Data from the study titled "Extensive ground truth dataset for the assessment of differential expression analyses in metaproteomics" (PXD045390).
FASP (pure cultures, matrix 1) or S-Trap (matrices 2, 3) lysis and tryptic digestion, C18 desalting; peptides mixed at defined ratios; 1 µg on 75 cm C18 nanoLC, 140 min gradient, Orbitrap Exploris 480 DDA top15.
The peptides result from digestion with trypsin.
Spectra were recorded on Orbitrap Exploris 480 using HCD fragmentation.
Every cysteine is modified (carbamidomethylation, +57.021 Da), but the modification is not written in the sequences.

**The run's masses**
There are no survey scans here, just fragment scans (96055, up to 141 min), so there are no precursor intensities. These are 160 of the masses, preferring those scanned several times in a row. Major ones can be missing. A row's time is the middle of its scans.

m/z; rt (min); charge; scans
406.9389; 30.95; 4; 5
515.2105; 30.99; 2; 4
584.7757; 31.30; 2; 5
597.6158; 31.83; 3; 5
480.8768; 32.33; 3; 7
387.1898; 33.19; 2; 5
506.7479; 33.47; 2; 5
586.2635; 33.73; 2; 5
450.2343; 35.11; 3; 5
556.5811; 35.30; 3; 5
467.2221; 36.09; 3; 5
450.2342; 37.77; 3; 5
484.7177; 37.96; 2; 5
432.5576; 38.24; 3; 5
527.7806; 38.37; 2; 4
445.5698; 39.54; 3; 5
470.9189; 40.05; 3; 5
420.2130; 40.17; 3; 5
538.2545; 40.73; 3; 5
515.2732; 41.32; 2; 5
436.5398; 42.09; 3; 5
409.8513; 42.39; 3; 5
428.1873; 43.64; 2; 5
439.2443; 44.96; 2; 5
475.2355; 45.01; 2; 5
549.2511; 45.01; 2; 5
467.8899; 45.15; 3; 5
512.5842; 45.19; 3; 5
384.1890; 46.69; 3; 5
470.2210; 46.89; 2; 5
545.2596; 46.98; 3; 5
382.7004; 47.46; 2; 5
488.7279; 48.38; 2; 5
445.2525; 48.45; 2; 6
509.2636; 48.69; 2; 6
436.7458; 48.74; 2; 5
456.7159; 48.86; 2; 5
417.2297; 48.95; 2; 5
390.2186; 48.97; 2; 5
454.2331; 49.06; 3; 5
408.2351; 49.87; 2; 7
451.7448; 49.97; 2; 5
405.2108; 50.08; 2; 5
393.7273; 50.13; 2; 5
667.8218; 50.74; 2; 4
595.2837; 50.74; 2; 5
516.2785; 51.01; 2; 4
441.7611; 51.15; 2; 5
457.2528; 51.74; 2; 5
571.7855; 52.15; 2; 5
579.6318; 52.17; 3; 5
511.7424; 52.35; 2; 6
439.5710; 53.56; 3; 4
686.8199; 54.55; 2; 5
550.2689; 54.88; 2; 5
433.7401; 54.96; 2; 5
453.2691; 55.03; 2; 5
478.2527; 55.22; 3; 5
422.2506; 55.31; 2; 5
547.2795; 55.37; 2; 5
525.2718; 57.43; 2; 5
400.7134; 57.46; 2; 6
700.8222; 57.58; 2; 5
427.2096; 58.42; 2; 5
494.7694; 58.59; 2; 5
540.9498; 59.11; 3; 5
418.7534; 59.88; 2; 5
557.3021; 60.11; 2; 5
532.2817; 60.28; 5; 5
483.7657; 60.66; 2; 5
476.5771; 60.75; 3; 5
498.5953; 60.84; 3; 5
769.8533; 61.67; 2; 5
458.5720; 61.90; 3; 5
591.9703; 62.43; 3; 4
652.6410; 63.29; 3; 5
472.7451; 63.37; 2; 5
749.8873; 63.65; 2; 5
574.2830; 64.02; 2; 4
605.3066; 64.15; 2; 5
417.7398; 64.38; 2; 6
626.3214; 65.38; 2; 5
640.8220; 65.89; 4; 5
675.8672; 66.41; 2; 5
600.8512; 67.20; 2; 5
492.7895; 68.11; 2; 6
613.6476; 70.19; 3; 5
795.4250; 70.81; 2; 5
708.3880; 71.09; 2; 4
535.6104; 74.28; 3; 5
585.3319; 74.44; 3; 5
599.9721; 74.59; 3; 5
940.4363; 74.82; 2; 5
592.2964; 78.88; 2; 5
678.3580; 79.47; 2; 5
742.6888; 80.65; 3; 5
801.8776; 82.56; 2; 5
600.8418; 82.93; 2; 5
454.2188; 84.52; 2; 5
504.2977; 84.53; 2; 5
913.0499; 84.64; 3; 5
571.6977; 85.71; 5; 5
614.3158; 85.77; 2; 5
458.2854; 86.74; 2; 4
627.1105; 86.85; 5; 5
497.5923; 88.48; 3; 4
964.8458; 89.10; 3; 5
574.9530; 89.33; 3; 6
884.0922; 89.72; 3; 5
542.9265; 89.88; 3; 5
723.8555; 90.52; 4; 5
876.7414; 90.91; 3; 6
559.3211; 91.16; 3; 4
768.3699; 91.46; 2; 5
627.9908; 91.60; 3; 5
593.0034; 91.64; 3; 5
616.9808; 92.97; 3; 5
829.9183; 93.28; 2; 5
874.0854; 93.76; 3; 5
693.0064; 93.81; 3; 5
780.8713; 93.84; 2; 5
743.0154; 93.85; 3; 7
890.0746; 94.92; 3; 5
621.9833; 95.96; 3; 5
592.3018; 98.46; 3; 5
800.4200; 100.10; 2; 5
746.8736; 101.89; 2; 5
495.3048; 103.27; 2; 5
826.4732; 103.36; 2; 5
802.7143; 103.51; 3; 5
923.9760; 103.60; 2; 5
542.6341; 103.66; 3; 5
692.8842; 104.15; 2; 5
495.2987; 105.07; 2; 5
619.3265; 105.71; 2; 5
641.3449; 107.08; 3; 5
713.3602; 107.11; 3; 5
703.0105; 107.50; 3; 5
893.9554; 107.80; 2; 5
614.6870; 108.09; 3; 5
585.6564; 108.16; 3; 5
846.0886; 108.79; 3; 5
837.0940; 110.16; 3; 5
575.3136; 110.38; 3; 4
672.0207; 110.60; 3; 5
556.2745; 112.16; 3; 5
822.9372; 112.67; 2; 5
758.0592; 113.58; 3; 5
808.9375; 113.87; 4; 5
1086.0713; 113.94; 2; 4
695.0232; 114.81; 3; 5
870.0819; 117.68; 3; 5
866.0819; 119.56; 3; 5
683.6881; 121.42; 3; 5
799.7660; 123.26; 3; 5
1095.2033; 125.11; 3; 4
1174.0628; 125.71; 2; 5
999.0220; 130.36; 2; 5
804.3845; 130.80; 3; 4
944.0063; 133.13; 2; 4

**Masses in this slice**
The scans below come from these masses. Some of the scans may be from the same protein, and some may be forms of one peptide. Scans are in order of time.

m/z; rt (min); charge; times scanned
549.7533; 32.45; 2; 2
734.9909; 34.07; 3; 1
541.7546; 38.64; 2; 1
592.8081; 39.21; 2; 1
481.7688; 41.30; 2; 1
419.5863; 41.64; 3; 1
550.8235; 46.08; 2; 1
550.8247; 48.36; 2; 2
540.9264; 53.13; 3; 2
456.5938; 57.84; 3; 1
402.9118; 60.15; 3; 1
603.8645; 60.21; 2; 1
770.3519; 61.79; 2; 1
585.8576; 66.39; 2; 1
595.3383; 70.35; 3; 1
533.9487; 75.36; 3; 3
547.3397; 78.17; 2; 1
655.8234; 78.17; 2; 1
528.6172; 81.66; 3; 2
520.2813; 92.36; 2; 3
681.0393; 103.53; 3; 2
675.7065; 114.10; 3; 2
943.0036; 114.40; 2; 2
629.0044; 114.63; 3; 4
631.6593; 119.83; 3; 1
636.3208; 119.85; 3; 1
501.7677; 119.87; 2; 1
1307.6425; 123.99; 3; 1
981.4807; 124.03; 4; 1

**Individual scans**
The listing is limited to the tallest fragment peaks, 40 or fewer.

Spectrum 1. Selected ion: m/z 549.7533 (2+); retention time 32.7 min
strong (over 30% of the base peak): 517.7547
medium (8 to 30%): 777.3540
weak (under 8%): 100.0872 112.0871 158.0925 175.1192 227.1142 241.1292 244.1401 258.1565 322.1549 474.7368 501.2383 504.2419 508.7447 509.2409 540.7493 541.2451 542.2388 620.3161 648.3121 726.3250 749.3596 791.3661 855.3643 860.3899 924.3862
Peak labels:
112.0871  R-NH3 immonium
158.0925  y1-NH3
175.1192  y1
227.1142  b2-NH3
244.1401  b2
258.1565  y2-CH4SO
322.1549  y2
501.2383  b4
517.7547  p-CH4SO++
540.7493  p-H2O++
541.2451  p-NH3++
620.3161  a5
648.3121  b5
726.3250  y5
749.3596  a6
777.3540  b6
791.3661  y6-CH4SO
855.3643  y6
860.3899  b7-CH4SO
924.3862  b7
Suggested sequence: SREQFEM[Oxidation]R
Conf.: confident
Source protein: Small ribosomal subunit protein uS10 (rpsJ, Q1MIE2, Rhizobium johnstonii)

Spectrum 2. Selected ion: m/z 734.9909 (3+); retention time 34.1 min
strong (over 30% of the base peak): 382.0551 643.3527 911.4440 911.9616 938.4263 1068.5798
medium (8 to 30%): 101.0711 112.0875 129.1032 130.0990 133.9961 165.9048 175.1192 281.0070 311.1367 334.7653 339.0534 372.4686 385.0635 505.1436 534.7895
Peak labels: no assignments
Suggested sequence: unknown

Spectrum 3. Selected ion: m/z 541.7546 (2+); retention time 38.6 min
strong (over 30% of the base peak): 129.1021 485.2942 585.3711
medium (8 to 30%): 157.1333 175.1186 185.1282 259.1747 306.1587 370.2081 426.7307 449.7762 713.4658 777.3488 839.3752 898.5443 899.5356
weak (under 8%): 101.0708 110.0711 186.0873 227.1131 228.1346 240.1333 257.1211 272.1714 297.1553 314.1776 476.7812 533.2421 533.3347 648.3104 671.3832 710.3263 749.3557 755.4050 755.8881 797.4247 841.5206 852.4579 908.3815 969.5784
Relative to scan 1, this peptide measures about 16.00 Da lighter. The peaks in common include that scan's b5, b6 and y1. Shifted by that mass: scan 1's b7 to 908.3815, y2 to 306.1587, y5 to 710.3263, y6 to 839.3752.
Peak labels:
101.0708  Q immonium
175.1186  y1
227.1131  b2-NH3
306.1587  y2
533.2421  p-NH3++
648.3104  b5
710.3263  y5
749.3557  a6
777.3488  b6
839.3752  y6
908.3815  b7
Suggested sequence: SREQFEMR
Conf.: confident
Source protein: Small ribosomal subunit protein uS10 (rpsJ, Q1MIE2, Rhizobium johnstonii)

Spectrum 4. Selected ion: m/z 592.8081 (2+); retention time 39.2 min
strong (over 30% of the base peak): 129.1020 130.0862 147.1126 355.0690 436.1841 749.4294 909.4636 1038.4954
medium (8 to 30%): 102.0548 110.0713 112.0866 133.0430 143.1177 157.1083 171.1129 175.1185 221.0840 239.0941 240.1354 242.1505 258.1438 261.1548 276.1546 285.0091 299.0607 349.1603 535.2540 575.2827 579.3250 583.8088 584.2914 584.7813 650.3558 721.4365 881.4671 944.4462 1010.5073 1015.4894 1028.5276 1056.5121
Peak labels:
102.0548  E immonium
112.0866  R-NH3 immonium
129.1020  y1-H2O
130.0862  y1-NH3
133.0430  C(cam) immonium
143.1177  int(VA-CO)
147.1126  y1
171.1129  int(VA)
258.1438  y2-H2O
276.1546  y2
436.1841  y3
535.2540  y4
579.3250  b5
583.8088  p-H2O++
584.2914  p-NH3++
650.3558  b6
721.4365  a7
749.4294  b7
881.4671  a8
909.4636  b8
1010.5073  y9-H2O
1038.4954  b9
Suggested sequence: RPPEVAVCEK
Conf.: confident
Source protein: L,D-TPase catalytic domain-containing protein (RL4356, Q1MB42, Rhizobium johnstonii)

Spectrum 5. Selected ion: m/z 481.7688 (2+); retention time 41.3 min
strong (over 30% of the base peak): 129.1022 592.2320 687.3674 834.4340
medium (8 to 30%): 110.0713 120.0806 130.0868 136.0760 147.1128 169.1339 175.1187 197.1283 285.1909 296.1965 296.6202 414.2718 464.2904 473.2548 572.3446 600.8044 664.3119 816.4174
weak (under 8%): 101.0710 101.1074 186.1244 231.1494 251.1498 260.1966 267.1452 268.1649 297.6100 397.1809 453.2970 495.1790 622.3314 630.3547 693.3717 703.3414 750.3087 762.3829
Peak labels:
101.1074  a1
120.0806  F immonium
129.1022  y1-H2O
130.0868  y1-NH3
147.1128  y1
260.1966  y2
268.1649  int(PGI)
414.2718  y4
473.2548  p-NH3++
572.3446  y6
687.3674  y7
703.3414  b7
816.4174  b8
834.4340  y8
Suggested sequence: KFDGTPGIK
Conf.: tentative
Next best: KFDGTPGLK [tentative]
Source protein: Homogentisate 1,2-dioxygenase (hmgA, Q1MI52, Rhizobium johnstonii)
Probably co-isolated: HLQVSGASAPCCR, 3+, precursor 481.56. Ions: y1 175.1187, b2 251.1498, y3 495.1790, y4 592.2320, b6 622.3314, b7 693.3717

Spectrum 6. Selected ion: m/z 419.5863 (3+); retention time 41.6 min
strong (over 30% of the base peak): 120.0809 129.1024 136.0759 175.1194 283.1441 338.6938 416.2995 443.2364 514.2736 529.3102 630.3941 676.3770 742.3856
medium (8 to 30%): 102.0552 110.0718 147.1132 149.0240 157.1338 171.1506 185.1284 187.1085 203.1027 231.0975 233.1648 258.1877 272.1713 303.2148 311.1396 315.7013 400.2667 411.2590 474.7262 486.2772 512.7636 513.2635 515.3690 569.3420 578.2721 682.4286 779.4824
Peak labels:
175.1194  y1
258.1877  y4++
303.2148  y2
315.7013  y5++
416.2995  y3
443.2364  b4
486.2772  a5
514.2736  b5
515.3690  y4
630.3941  y5
742.3856  b7
Suggested sequence: RTGQALDVIKR
Conf.: confident
Source protein: Triosephosphate isomerase (tpiA, Q1MGC2, Rhizobium johnstonii)

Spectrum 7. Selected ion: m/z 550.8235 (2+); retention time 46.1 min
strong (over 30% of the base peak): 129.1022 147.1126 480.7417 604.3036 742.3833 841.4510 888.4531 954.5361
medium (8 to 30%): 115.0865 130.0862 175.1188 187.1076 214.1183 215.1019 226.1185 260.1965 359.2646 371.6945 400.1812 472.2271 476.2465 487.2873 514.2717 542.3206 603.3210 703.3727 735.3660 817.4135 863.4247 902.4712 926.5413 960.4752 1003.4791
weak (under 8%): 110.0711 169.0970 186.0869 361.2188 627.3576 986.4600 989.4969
Compared with scan 6, the neutral mass is about 156.10 Da lighter. The peaks in common include that scan's b5 and b7. Shifted by that mass: that scan's y2 to 147.1126 (y1 here), y3 to 260.1965 (y2 here), y4 to 359.2646 (y3 here).
Peak labels:
129.1022  y1-H2O
130.0862  y1-NH3
147.1126  y1
186.0869  int(GQ)
260.1965  y2
359.2646  y3
371.6945  b7++
514.2717  b5
627.3576  b6
742.3833  b7
841.4510  b8
926.5413  a9
954.5361  b9
Suggested sequence: RTGQALDVIK
Conf.: confident
Source protein: Triosephosphate isomerase (tpiA, Q1MGC2, Rhizobium johnstonii)
Probably co-isolated: VDANVQDVSR, 2+, precursor 551.78. Ions: y1 175.1188, b2 215.1019, y3 361.2188, b4 400.1812, y4 476.2465, y5 604.3036, y6 703.3727, y7 817.4135, y8 888.4531, y9 1003.4791

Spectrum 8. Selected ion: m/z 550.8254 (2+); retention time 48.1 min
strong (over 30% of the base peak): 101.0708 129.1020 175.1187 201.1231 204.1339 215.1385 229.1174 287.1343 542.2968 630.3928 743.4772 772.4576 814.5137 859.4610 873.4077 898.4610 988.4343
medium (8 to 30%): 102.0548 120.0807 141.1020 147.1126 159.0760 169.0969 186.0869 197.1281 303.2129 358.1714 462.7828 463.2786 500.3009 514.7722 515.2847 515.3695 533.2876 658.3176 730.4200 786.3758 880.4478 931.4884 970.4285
Relative to scan 6, this peptide measures about 156.10 Da lighter. Shared peaks include scan 6's y1, y2, y4 and y5. Moved by the same mass: that scan's b4 to 287.1343 (b3 here), b5 to 358.1714 (b4 here).
Peak labels:
101.0708  Q immonium
159.0760  b2
175.1187  y1
287.1343  b3
303.2129  y2
358.1714  b4
462.7828  y8-H2O++
463.2786  y8-NH3++
500.3009  y9++
515.3695  y4
630.3928  y5
743.4772  y6
814.5137  y7
Suggested sequence: TGQALDVIKR
Conf.: confident
Source protein: Triosephosphate isomerase (tpiA, Q1MGC2, Rhizobium johnstonii)
Probably co-isolated: IDSGAYQGYK, 2+, precursor 551.26. Ions: y1 147.1126, b2 229.1174, y5 658.3176, y7 786.3758, y8 873.4077, y9 988.4343

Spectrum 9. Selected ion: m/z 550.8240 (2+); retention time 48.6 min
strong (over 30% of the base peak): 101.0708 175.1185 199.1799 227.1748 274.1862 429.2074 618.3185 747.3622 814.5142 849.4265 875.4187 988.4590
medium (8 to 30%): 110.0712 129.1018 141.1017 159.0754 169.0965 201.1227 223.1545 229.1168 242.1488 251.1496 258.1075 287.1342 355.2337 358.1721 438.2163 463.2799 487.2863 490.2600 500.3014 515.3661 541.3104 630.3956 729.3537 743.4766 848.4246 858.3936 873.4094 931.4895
The same precursor as scan 8 and at about the same time. Shared peaks include that scan's b3, b4, y1, y4, y5, y6, y7 and y9++.
Peak labels:
101.0708  Q immonium
159.0754  b2
175.1185  y1
287.1342  b3
358.1721  b4
463.2799  y8-NH3++
500.3014  y9++
515.3661  y4
630.3956  y5
743.4766  y6
814.5142  y7
Suggested sequence: TGQALDVIKR
Conf.: confident
Source protein: Triosephosphate isomerase (tpiA, Q1MGC2, Rhizobium johnstonii)
Probably co-isolated: ILQEGATDVR, 2+, precursor 551.30. Ions: b2 227.1748, y2 274.1862, b3 355.2337, y4 490.2600, y6 618.3185, y7 747.3622, y8 875.4187

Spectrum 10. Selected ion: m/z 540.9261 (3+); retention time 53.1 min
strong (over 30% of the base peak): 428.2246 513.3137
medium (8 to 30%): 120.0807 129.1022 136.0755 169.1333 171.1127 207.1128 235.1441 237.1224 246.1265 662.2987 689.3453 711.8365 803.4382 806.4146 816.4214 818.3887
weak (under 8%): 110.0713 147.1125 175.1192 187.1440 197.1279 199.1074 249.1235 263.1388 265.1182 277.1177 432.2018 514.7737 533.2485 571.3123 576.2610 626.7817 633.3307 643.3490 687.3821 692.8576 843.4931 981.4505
Peak labels:
120.0807  F immonium
171.1127  a2
175.1192  y1
199.1074  b2
432.2018  y3
533.2485  y4
626.7817  y10++
711.8365  y12++
Suggested sequence: TPVAAFEDKETPCR
Conf.: fairly confident
Source protein: Homogentisate 1,2-dioxygenase (hmgA, Q1MI52, Rhizobium johnstonii)
Probably co-isolated: VYELGDEAGK, 2+, precursor 540.77. Ions: y1 147.1125, b2 263.1388, y6 576.2610, y7 689.3453, y8 818.3887, y9 981.4505

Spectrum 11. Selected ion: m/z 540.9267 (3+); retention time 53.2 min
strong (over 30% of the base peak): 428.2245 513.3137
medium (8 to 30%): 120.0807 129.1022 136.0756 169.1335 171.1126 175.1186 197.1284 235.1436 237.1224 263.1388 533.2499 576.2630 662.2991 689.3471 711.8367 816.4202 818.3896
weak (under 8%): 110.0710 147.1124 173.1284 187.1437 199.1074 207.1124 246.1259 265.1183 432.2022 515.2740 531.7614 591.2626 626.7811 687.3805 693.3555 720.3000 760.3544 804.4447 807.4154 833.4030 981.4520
The same precursor as scan 10 and at about the same time. The peaks in common include that scan's b2, y1, y3, y4, y10++ and y12++.
Peak labels:
120.0807  F immonium
171.1126  a2
175.1186  y1
199.1074  b2
432.2022  y3
533.2499  y4
591.2626  y9++
626.7811  y10++
711.8367  y12++
Suggested sequence: TPVAAFEDKETPCR
Conf.: confident
Source protein: Homogentisate 1,2-dioxygenase (hmgA, Q1MI52, Rhizobium johnstonii)
Probably co-isolated: VYELGDEAGK, 2+, precursor 540.77. Ions: y1 147.1124, b2 263.1388, y6 576.2630, y7 689.3471, y8 818.3896, y9 981.4520

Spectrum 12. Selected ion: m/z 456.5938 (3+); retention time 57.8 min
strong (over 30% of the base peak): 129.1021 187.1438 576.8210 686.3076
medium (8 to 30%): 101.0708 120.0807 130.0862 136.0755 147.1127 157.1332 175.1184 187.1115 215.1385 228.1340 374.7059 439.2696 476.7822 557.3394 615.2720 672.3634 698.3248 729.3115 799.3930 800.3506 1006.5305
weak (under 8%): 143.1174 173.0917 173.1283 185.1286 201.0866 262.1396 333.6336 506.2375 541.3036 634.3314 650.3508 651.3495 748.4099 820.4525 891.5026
Peak labels:
129.1021  y1-H2O
130.0862  y1-NH3
147.1127  y1
187.1438  a2
215.1385  b2
262.1396  y2
439.2696  y8-H2O++
476.7822  y9++
541.3036  y10++
576.8210  y11++
Suggested sequence: TIAEGVRPPLADK as its M+1 isotope
Conf.: fairly confident
Source protein: Triosephosphate isomerase (tpiA, Q1MGC2, Rhizobium johnstonii)

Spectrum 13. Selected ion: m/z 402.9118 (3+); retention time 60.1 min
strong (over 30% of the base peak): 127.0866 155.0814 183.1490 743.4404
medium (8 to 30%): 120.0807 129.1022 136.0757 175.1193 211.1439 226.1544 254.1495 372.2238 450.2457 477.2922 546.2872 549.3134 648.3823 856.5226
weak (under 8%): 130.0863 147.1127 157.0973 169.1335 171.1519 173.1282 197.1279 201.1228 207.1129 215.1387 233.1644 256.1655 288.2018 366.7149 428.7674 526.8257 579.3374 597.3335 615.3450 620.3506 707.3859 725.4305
Peak labels:
127.0866  a2
129.1022  y1-H2O
130.0863  y1-NH3
147.1127  y1
155.0814  b2
169.1335  int(PV-CO)
183.1490  int(PL-CO)
197.1279  int(PV)
211.1439  int(PL)
226.1544  a3
254.1495  b3
372.2238  y6++
428.7674  y7++
477.2922  y8++
526.8257  y9++
597.3335  int(PTRIE)
725.4305  y6-H2O
743.4404  y6
856.5226  y7
Suggested sequence: GPVPLPTRIEK
Conf.: confident
Source protein: Small ribosomal subunit protein uS10 (rpsJ, Q1MIE2, Rhizobium johnstonii)

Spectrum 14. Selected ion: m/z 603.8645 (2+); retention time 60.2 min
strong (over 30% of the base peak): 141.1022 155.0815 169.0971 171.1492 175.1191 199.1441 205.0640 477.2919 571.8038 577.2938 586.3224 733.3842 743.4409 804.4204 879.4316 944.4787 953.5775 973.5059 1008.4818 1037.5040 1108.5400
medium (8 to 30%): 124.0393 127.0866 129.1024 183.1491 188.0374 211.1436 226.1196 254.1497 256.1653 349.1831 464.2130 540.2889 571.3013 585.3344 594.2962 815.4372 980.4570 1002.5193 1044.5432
The same neutral mass as scan 13, at another charge and at about the same time. Shared peaks include scan 13's b2, b3, y6 and y8++.
Peak labels:
127.0866  a2
129.1024  y1-H2O
155.0815  b2
254.1497  b3
477.2919  y8++
743.4409  y6
953.5775  y8
Suggested sequence: GPVPLPTRIEK
Conf.: fairly confident
Source protein: Small ribosomal subunit protein uS10 (rpsJ, Q1MIE2, Rhizobium johnstonii)
Probably co-isolated: VVGM[Oxidation]AGVLDSSR, 2+, precursor 603.81. Ions: y1 175.1191, b2 199.1441, b3 256.1653, y3 349.1831, y4 464.2130, y5 577.2938, y7 733.3842, y8 804.4204, y10 1008.4818

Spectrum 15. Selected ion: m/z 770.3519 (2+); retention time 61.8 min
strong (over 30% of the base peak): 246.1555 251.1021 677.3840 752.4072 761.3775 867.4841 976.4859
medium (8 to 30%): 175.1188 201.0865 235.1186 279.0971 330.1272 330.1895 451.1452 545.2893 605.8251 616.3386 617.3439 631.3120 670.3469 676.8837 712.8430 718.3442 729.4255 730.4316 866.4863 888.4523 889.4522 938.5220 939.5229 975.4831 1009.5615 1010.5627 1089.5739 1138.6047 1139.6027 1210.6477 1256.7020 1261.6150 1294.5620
Peak labels:
175.1188  y1
246.1555  y2
251.1021  a2
279.0971  b2
451.1452  b4
718.3442  y6
888.4523  y8
889.4522  y8 13C
975.4831  y9
976.4859  y9 13C
Suggested sequence: DYGDLSGLNKDDAR as its M+1 isotope
Conf.: fairly confident
Source protein: 2,3-bisphosphoglycerate-dependent phosphoglycerate mutase (gpmA, Q1MMY4, Rhizobium johnstonii)
Probably co-isolated: EAEAEAAHIVAAAER, 2+, precursor 769.38. Ions: b2 201.0865, b3 330.1272, y6 616.3386, y7 729.4255, y8 866.4863

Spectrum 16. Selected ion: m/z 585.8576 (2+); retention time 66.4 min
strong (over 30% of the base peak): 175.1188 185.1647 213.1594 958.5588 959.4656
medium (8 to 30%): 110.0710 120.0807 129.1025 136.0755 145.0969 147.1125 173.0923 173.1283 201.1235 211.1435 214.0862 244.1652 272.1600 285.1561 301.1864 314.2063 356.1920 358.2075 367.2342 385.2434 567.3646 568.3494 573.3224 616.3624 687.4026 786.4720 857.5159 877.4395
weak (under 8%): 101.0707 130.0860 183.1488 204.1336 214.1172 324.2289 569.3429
Peak labels:
129.1025  y1-H2O
130.0860  y1-NH3
145.0969  int(TA-CO)
147.1125  y1
173.0923  int(TA)
173.1283  int(VT-CO)
185.1647  a2
201.1235  int(VT)
213.1594  b2
244.1652  y2
272.1600  int(VTA)
314.2063  b3
367.2342  b4-H2O
385.2434  b4
616.3624  y6
687.4026  y7
786.4720  y8
857.5159  y9
958.5588  y10
Suggested sequence: LVTAVATATVPK
Conf.: confident
Source protein: Methylcrotonyl-CoA carboxylase (mccc2, Q1M7K9, Rhizobium johnstonii)

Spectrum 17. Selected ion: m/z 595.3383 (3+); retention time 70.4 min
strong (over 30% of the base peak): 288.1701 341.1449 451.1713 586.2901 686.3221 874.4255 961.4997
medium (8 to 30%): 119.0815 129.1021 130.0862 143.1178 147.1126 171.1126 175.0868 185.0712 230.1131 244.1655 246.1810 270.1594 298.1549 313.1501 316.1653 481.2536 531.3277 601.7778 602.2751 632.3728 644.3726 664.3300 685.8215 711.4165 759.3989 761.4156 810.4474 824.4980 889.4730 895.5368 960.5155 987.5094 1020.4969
Peak labels:
531.3277  y5
632.3728  y6
711.4165  b7
761.4156  y7
824.4980  b8
889.4730  y8
895.5368  b9
960.5155  y9
Suggested sequence: RPVTGTVLAQETGVSLR
Conf.: fairly confident
Source protein: Transcriptional regulator (RL0137, Q1MN26, Rhizobium johnstonii)

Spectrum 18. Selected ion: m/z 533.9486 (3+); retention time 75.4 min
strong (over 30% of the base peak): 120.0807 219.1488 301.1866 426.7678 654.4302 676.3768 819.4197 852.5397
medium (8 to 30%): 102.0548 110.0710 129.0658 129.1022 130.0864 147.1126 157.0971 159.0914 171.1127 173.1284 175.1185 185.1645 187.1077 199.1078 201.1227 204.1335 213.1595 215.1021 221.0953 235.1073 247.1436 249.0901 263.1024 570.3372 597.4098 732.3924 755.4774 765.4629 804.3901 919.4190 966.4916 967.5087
Peak labels:
129.1022  y1-H2O
130.0864  y1-NH3
147.1126  y1
159.0914  W immonium
221.0953  a2
249.0901  b2
570.3372  y10++
676.3768  y12++
Suggested sequence: M[Oxidation]TPDVRPLVAGNWK
Conf.: tentative
Source protein: Triosephosphate isomerase (tpiA, Q1MGC2, Rhizobium johnstonii), if the peptide is right

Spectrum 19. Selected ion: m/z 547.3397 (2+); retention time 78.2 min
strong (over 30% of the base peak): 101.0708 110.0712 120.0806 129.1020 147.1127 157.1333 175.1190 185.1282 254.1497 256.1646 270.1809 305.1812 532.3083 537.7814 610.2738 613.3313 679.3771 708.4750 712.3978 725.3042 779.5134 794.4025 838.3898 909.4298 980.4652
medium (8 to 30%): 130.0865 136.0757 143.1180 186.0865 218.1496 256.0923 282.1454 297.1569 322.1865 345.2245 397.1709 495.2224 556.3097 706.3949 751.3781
Peak labels:
101.0708  Q immonium
175.1190  y1
297.1569  b3-H2O
708.4750  y6
779.5134  y7
Suggested sequence: VSQAPLILPR
Conf.: fairly confident
Source protein: Peptide antibiotic resistance protein (RL3638, Q1MD50, Rhizobium johnstonii)
Probably co-isolated: QGIDFNLSAK, 2+, precursor 546.79. Ions: y1 147.1127, b2 186.0865, y2 218.1496, y3 305.1812, y5 532.3083, y6 679.3771, y7 794.4025

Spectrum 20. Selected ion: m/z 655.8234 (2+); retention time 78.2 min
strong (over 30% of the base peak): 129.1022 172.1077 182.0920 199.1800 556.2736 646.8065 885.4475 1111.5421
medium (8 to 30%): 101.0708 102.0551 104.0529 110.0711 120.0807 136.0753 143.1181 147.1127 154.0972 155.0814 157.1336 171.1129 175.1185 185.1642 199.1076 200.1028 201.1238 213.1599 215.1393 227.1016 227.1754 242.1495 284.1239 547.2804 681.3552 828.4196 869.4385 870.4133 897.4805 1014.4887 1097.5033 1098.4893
Peak labels:
101.0708  a1
102.0551  E immonium
120.0807  F immonium
136.0753  Y immonium
172.1077  a2
175.1185  y1
182.0920  b2-H2O
199.1076  int(PE-CO)
200.1028  b2
215.1393  int(LT)
227.1016  int(PE)
284.1239  int(PEG)
556.2736  y9++
681.3552  y5
828.4196  y6
885.4475  y7
1014.4887  y8
1111.5421  y9
Suggested sequence: QAPEGFYELTR
Conf.: confident
Source protein: L,D-TPase catalytic domain-containing protein (RL4356, Q1MB42, Rhizobium johnstonii)

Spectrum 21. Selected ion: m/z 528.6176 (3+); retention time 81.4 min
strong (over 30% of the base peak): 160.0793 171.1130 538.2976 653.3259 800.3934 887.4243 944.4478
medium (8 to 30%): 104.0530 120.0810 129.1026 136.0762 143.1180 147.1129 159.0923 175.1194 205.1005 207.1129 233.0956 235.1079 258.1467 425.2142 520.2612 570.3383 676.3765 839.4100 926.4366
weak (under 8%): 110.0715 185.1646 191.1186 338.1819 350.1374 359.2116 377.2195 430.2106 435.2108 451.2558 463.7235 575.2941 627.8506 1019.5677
Peak labels:
104.0530  M immonium
129.1026  y1-H2O
147.1129  y1
159.0923  W immonium
205.1005  a2
233.0956  b2
430.2106  y3-NH3
451.2558  y12+++
570.3383  y10++
575.2941  y5
627.8506  y11++
676.3765  y12++
Suggested sequence: MTPDVRPLVAGNWK
Conf.: fairly confident
Source protein: Triosephosphate isomerase (tpiA, Q1MGC2, Rhizobium johnstonii)
Probably co-isolated: LGSFDLSYR, 2+, precursor 529.26. Ions: b2 171.1130, y1 175.1194, b3 258.1467, y2 338.1819, y3 425.2142, y4 538.2976, y5 653.3259, y6 800.3934, y7 887.4243, y8 944.4478

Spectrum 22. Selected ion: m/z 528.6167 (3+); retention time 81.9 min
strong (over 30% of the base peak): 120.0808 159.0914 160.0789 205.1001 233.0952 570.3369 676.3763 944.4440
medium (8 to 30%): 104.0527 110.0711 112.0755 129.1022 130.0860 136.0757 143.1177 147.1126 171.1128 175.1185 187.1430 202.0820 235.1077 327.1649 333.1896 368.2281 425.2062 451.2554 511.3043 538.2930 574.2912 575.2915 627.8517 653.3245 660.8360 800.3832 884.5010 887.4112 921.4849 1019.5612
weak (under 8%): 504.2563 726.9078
The same precursor as scan 21 and at about the same time. The peaks in common include that scan's b2, y1, y5, y10++, y11++, y12++ and y12+++.
Peak labels:
104.0527  M immonium
129.1022  y1-H2O
130.0860  y1-NH3
143.1177  int(VA-CO)
147.1126  y1
159.0914  W immonium
171.1128  int(VA)
205.1001  a2
233.0952  b2
333.1896  y2
451.2554  y12+++
504.2563  y4
570.3369  y10++
575.2915  y5
627.8517  y11++
676.3763  y12++
726.9078  y13++
884.5010  y8
Suggested sequence: MTPDVRPLVAGNWK
Conf.: confident
Source protein: Triosephosphate isomerase (tpiA, Q1MGC2, Rhizobium johnstonii)

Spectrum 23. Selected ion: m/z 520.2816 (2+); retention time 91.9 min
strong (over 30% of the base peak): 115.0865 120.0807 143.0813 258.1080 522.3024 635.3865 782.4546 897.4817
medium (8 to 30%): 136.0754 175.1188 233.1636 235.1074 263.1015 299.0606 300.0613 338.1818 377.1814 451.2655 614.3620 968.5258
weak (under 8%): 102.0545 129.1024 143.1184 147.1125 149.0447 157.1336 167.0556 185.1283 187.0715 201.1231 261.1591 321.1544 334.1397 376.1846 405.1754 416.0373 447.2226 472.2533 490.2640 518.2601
Peak labels:
115.0865  a2
120.0807  F immonium
136.0754  Y immonium
143.0813  b2
157.1336  int(LA-CO)
175.1188  y1
185.1283  int(LA)
187.0715  int(AD)
233.1636  int(FL-CO)
235.1074  int(DF-CO)
258.1080  b3
261.1591  int(FL)
263.1015  int(DF)
321.1544  y2-NH3
334.1397  int(ADF)
338.1818  y2
376.1846  int(DFL)
377.1814  a4
405.1754  b4
447.2226  int(ADFL)
451.2655  y3
490.2640  a5
518.2601  b5
522.3024  y4
635.3865  y5
782.4546  y6
897.4817  y7
968.5258  y8
Suggested sequence: AADFLAIYR
Conf.: confident
Source protein: Triosephosphate isomerase (tpiA, Q1MGC2, Rhizobium johnstonii)

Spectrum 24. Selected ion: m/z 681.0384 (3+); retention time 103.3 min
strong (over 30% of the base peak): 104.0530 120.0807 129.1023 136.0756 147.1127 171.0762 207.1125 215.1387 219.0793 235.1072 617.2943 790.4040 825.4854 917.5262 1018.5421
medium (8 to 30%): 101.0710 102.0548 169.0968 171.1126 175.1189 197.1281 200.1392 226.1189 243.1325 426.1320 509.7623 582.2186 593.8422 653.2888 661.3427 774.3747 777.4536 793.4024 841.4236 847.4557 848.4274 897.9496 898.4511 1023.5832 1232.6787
Peak labels:
101.0710  Q immonium
104.0530  M immonium
129.1023  y1-H2O
147.1127  y1
509.7623  y9++
793.4024  y7
825.4854  b7
1018.5421  y9
1023.5832  b9
Suggested sequence: RLLDIVDPTPQTVDALM[Oxidation]K
Conf.: tentative
Source protein: Small ribosomal subunit protein uS10 (rpsJ, Q1MIE2, Rhizobium johnstonii), if the peptide is right

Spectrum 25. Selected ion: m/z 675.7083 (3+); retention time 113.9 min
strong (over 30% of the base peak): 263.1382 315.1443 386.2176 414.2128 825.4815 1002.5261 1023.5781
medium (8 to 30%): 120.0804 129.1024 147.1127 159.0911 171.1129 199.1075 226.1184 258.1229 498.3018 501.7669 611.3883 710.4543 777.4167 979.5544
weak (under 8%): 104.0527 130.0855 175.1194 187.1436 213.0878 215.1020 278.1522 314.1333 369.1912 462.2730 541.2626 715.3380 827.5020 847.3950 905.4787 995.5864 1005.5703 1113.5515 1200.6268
Peak labels:
104.0527  M immonium
129.1024  y1-H2O
130.0855  y1-NH3
147.1127  y1
171.1129  int(PT-CO)
199.1075  int(PT)
213.0878  int(DP)
215.1020  int(VD)
226.1184  int(PQ)
278.1522  y2
314.1333  int(DPT)
462.2730  y4
498.3018  b4
501.7669  y9++
541.2626  int(PQTVD)
611.3883  b5
710.4543  b6
777.4167  y7
825.4815  b7
905.4787  y8
995.5864  a9
1002.5261  y9
1005.5703  b9-H2O
1023.5781  b9
1200.6268  y11
Suggested sequence: RLLDIVDPTPQTVDALMK
Conf.: confident
Source protein: Small ribosomal subunit protein uS10 (rpsJ, Q1MIE2, Rhizobium johnstonii)

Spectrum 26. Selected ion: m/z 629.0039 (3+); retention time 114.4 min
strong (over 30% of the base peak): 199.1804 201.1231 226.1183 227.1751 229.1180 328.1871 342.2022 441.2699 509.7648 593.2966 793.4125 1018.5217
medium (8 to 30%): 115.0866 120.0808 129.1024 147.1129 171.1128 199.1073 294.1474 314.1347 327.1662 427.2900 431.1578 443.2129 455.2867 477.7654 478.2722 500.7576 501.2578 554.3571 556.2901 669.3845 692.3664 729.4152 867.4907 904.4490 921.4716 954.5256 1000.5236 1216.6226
Peak labels:
129.1024  y1-H2O
147.1129  y1
171.1128  int(PT-CO)
199.1073  int(PT)
199.1804  a2
201.1231  int(TV)
226.1183  int(PQ)
227.1751  b2
229.1180  int(LD)
294.1474  y2
314.1347  int(DPT)
327.1662  int(TPQ)
328.1871  int(DIV)
342.2022  b3
427.2900  a4
441.2699  int(LDIV)
443.2129  int(DIVD)
455.2867  b4
477.7654  y9-CH4SO++
478.2722  y4
500.7576  y9-H2O++
501.2578  y9-NH3++
509.7648  y9++
554.3571  b5
593.2966  y5
669.3845  b6
692.3664  y6
729.4152  y7-CH4SO
793.4125  y7
867.4907  b8
904.4490  y8-NH3
921.4716  y8
954.5256  y9-CH4SO
1000.5236  y9-H2O
1018.5217  y9
1216.6226  y11
Suggested sequence: LLDIVDPTPQTVDALM[Oxidation]K
Conf.: confident
Source protein: Small ribosomal subunit protein uS10 (rpsJ, Q1MIE2, Rhizobium johnstonii)

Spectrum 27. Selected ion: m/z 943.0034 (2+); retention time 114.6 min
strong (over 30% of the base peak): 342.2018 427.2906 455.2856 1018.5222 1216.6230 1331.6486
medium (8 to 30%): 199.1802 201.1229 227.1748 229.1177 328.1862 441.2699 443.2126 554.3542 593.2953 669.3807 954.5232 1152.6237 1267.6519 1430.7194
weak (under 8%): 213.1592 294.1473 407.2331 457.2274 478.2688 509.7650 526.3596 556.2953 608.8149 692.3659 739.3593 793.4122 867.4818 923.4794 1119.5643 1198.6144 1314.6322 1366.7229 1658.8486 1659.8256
The same neutral mass as scan 26, at another charge and at about the same time. Shared peaks include scan 26's y2, y4, y5, y6, y7, y9, y9++ and y11.
Peak labels:
199.1802  a2
201.1229  int(TV)
213.1592  int(IV)
227.1748  b2
229.1177  int(LD)
294.1473  y2
328.1862  int(DIV)
342.2018  b3
407.2331  y3
427.2906  a4
441.2699  int(LDIV)
443.2126  int(DIVD)
455.2856  b4
478.2688  y4
509.7650  y9++
526.3596  a5
554.3542  b5
593.2953  y5
608.8149  y11++
669.3807  b6
692.3659  y6
793.4122  y7
867.4818  b8
954.5232  y9-CH4SO
1018.5222  y9
1119.5643  y10
1152.6237  y11-CH4SO
1198.6144  y11-H2O
1216.6230  y11
1267.6519  y12-CH4SO
1314.6322  y12-NH3
1331.6486  y12
1366.7229  y13-CH4SO
1430.7194  y13
Suggested sequence: LLDIVDPTPQTVDALM[Oxidation]K
Conf.: confident
Source protein: Small ribosomal subunit protein uS10 (rpsJ, Q1MIE2, Rhizobium johnstonii)

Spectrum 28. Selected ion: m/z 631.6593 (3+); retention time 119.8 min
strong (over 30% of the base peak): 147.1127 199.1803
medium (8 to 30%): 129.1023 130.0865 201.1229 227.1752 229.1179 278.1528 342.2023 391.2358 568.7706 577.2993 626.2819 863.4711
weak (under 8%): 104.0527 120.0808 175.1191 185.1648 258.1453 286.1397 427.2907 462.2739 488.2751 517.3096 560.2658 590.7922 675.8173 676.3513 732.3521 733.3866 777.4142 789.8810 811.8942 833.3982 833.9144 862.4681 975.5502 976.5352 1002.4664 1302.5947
Compared with scan 26, the neutral mass is about 7.97 Da heavier. The peaks in common include scan 26's b2, b3 and y1.
Peak labels:
104.0527  M immonium
129.1023  y1-H2O
130.0865  y1-NH3
147.1127  y1
199.1803  a2
201.1229  int(TV)
227.1752  b2
229.1179  int(LD)
278.1528  y2
286.1397  int(VDA)
342.2023  b3
391.2358  y3
462.2739  y4
577.2993  y5
777.4142  y7
Suggested sequence: LLDIVDPTPQTVDALMK and an aluminium ion in place of three protons (+23.958 Da), position not fixed by the fragments
Conf.: fairly confident
Source protein: Small ribosomal subunit protein uS10 (rpsJ, Q1MIE2, Rhizobium johnstonii)

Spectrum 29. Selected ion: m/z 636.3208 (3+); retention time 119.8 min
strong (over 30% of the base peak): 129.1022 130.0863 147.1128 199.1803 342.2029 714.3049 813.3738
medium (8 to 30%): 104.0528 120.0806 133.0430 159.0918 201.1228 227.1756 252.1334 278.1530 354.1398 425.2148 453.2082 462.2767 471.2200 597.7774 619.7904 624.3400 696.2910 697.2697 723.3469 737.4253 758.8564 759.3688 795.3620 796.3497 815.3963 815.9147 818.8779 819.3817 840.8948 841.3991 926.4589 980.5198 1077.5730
Peak labels:
104.0528  M immonium
129.1022  y1-H2O
130.0863  y1-NH3
147.1128  y1
199.1803  a2
201.1228  int(TV)
227.1756  b2
278.1530  y2
342.2029  b3
462.2767  y4
619.7904  y11++
840.8948  y15++
841.3991  y15++ 13C
Suggested sequence: LLDIVDPTPQTVDALMK and a calcium ion in place of two protons (+37.947 Da), position not fixed by the fragments
Conf.: tentative
Source protein: Small ribosomal subunit protein uS10 (rpsJ, Q1MIE2, Rhizobium johnstonii), if the peptide is right

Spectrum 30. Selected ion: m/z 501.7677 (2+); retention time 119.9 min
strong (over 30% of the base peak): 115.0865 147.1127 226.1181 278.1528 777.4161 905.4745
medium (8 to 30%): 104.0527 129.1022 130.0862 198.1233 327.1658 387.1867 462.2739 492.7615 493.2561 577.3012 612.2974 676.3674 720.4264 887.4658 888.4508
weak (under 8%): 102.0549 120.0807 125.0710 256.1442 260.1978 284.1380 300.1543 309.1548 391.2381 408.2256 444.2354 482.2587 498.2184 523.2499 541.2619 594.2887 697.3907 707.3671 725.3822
Compared with scan 25, the neutral mass is about 1022.58 Da lighter. Shared peaks include scan 25's y1, y2, y4, y7 and y8.
Peak labels:
104.0527  M immonium
129.1022  y1-H2O
130.0862  y1-NH3
147.1127  y1
198.1233  a2
226.1181  b2
278.1528  y2
300.1543  int(DAL)
309.1548  b3-H2O
327.1658  b3
387.1867  int(TVDA)
391.2381  y3
408.2256  b4-H2O
444.2354  y8-H2O++
462.2739  y4
492.7615  p-H2O++
493.2561  p-NH3++
523.2499  b5-H2O
541.2619  b5
577.3012  y5
594.2887  b6-H2O
612.2974  b6
676.3674  y6
697.3907  a7
707.3671  b7-H2O
725.3822  b7
777.4161  y7
887.4658  y8-H2O
888.4508  y8-NH3
905.4745  y8
Suggested sequence: PQTVDALMK
Conf.: confident
Source protein: Small ribosomal subunit protein uS10 (rpsJ, Q1MIE2, Rhizobium johnstonii)

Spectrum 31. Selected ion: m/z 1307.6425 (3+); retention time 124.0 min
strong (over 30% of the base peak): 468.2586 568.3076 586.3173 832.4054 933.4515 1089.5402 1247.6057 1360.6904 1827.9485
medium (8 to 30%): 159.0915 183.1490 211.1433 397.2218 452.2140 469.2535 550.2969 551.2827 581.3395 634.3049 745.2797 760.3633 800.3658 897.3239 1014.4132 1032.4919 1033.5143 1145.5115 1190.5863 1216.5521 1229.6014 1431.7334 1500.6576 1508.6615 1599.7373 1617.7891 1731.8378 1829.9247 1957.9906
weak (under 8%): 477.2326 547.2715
Peak labels:
159.0915  W immonium
183.1490  int(PI-CO)
211.1433  int(PI)
397.2218  int(PIW)
468.2586  int(PIWA)
477.2326  int(IAYE)
547.2715  y5
568.3076  b6-H2O
581.3395  int(PIWAI)
586.3173  b6
634.3049  y6
832.4054  y8
933.4515  y9
1089.5402  y11
1190.5863  y12
1229.6014  y13-H2O
1247.6057  y13
1360.6904  y14
1431.7334  y15
1500.6576  b15-H2O
1599.7373  b16-H2O
1617.7891  y16
1827.9485  y18
Suggested sequence: QLSASVPDCATAESTVIAYEPIWAIGTGVTPTSGDVEK
Conf.: fairly confident
Source protein: Triosephosphate isomerase (tpiA, Q1MGC2, Rhizobium johnstonii)

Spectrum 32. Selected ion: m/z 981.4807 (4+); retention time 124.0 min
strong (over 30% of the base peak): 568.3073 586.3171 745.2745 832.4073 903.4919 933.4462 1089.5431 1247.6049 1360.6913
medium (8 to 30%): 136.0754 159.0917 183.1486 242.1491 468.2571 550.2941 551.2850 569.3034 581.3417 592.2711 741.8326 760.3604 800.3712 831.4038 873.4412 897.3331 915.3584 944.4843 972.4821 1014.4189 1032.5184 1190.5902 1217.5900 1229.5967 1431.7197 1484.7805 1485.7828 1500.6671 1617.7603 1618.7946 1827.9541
Peak labels:
136.0754  Y immonium
159.0917  W immonium
242.1491  b2
468.2571  int(PIWA)
568.3073  b6-H2O
569.3034  b6-NH3
581.3417  int(PIWAI)
586.3171  b6
832.4073  y8
933.4462  y9
1032.5184  y10
1089.5431  y11
1190.5902  y12
1229.5967  y13-H2O
1247.6049  y13
1360.6913  y14
1431.7197  y15
1500.6671  b15-H2O
1617.7603  b16
1827.9541  y18
Suggested sequence: QLSASVPDCATAESTVIAYEPIWAIGTGVTPTSGDVEK as its M+2 isotope
Conf.: fairly confident
Source protein: Triosephosphate isomerase (tpiA, Q1MGC2, Rhizobium johnstonii)

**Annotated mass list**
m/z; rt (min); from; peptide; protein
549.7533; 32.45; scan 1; SREQFEM[Oxidation]R; rpsJ
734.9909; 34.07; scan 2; unassigned; -
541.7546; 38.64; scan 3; SREQFEMR; rpsJ
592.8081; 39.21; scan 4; RPPEVAVCEK; L,D-TPase catalytic domain-containing protein (Q1MB42)
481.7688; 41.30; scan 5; KFDGTPGIK (I or L uncertain); hmgA
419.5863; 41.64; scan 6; RTGQALDVIKR; tpiA
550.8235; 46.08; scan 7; RTGQALDVIK; tpiA
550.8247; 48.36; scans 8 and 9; TGQALDVIKR; tpiA
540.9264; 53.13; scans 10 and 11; TPVAAFEDKETPCR; hmgA
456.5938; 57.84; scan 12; TIAEGVRPPLADK as its M+1 isotope; tpiA
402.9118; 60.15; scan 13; GPVPLPTRIEK; rpsJ
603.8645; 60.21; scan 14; GPVPLPTRIEK; rpsJ
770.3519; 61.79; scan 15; DYGDLSGLNKDDAR as its M+1 isotope; gpmA
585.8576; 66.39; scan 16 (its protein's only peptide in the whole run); LVTAVATATVPK; mccc2 (rests on one peptide)
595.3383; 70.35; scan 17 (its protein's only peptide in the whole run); RPVTGTVLAQETGVSLR; Transcriptional regulator (Q1MN26) (rests on one peptide)
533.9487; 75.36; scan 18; M[Oxidation]TPDVRPLVAGNWK (uncertain); tpiA, if the peptide is right
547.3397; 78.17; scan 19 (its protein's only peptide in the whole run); VSQAPLILPR; Peptide antibiotic resistance protein (Q1MD50) (rests on one peptide)
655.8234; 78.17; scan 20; QAPEGFYELTR; L,D-TPase catalytic domain-containing protein (Q1MB42)
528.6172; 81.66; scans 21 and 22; MTPDVRPLVAGNWK; tpiA
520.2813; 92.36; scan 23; AADFLAIYR; tpiA
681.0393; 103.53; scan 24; RLLDIVDPTPQTVDALM[Oxidation]K (uncertain); rpsJ, if the peptide is right
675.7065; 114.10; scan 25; RLLDIVDPTPQTVDALMK; rpsJ
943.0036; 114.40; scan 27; LLDIVDPTPQTVDALM[Oxidation]K; rpsJ
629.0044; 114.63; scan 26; LLDIVDPTPQTVDALM[Oxidation]K; rpsJ
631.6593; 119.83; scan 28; LLDIVDPTPQTVDALMK + an aluminium ion in place of three protons (+23.958 Da) (site open); rpsJ
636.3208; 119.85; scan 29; LLDIVDPTPQTVDALMK and a calcium ion in place of two protons (+37.947 Da), position not fixed by the fragments (only a guess); rpsJ, if the peptide is right
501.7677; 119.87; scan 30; PQTVDALMK; rpsJ
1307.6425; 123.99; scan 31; QLSASVPDCATAESTVIAYEPIWAIGTGVTPTSGDVEK; tpiA
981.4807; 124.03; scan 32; QLSASVPDCATAESTVIAYEPIWAIGTGVTPTSGDVEK as its M+2 isotope; tpiA

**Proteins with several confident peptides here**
- Scans 1, 3, 13, 14, 25, 26, 27, 28 and 30: 5 peptides of Small ribosomal subunit protein uS10 (rpsJ, Q1MIE2, Rhizobium johnstonii). These scans cover residues 38-48, 61-68 and 72-89 of its 102 residues. Scans 24 and 29 may belong here too.
- Scans 4 and 20: 2 peptides of L,D-TPase catalytic domain-containing protein (RL4356, Q1MB42, Rhizobium johnstonii). These scans cover residues 129-139 and 249-258 of its 430 residues.
- Scans 5, 10 and 11: 2 peptides of Homogentisate 1,2-dioxygenase (hmgA, Q1MI52, Rhizobium johnstonii). These scans cover residues 245-258 and 445-453 of its 453 residues.
- Scans 6, 7, 8, 9, 12, 21, 22, 23, 31 and 32: 7 peptides of Triosephosphate isomerase (tpiA, Q1MGC2, Rhizobium johnstonii). These scans cover residues 1-14, 27-39, 139-187 and 241-249 of its 256 residues. Scan 18 may belong here too.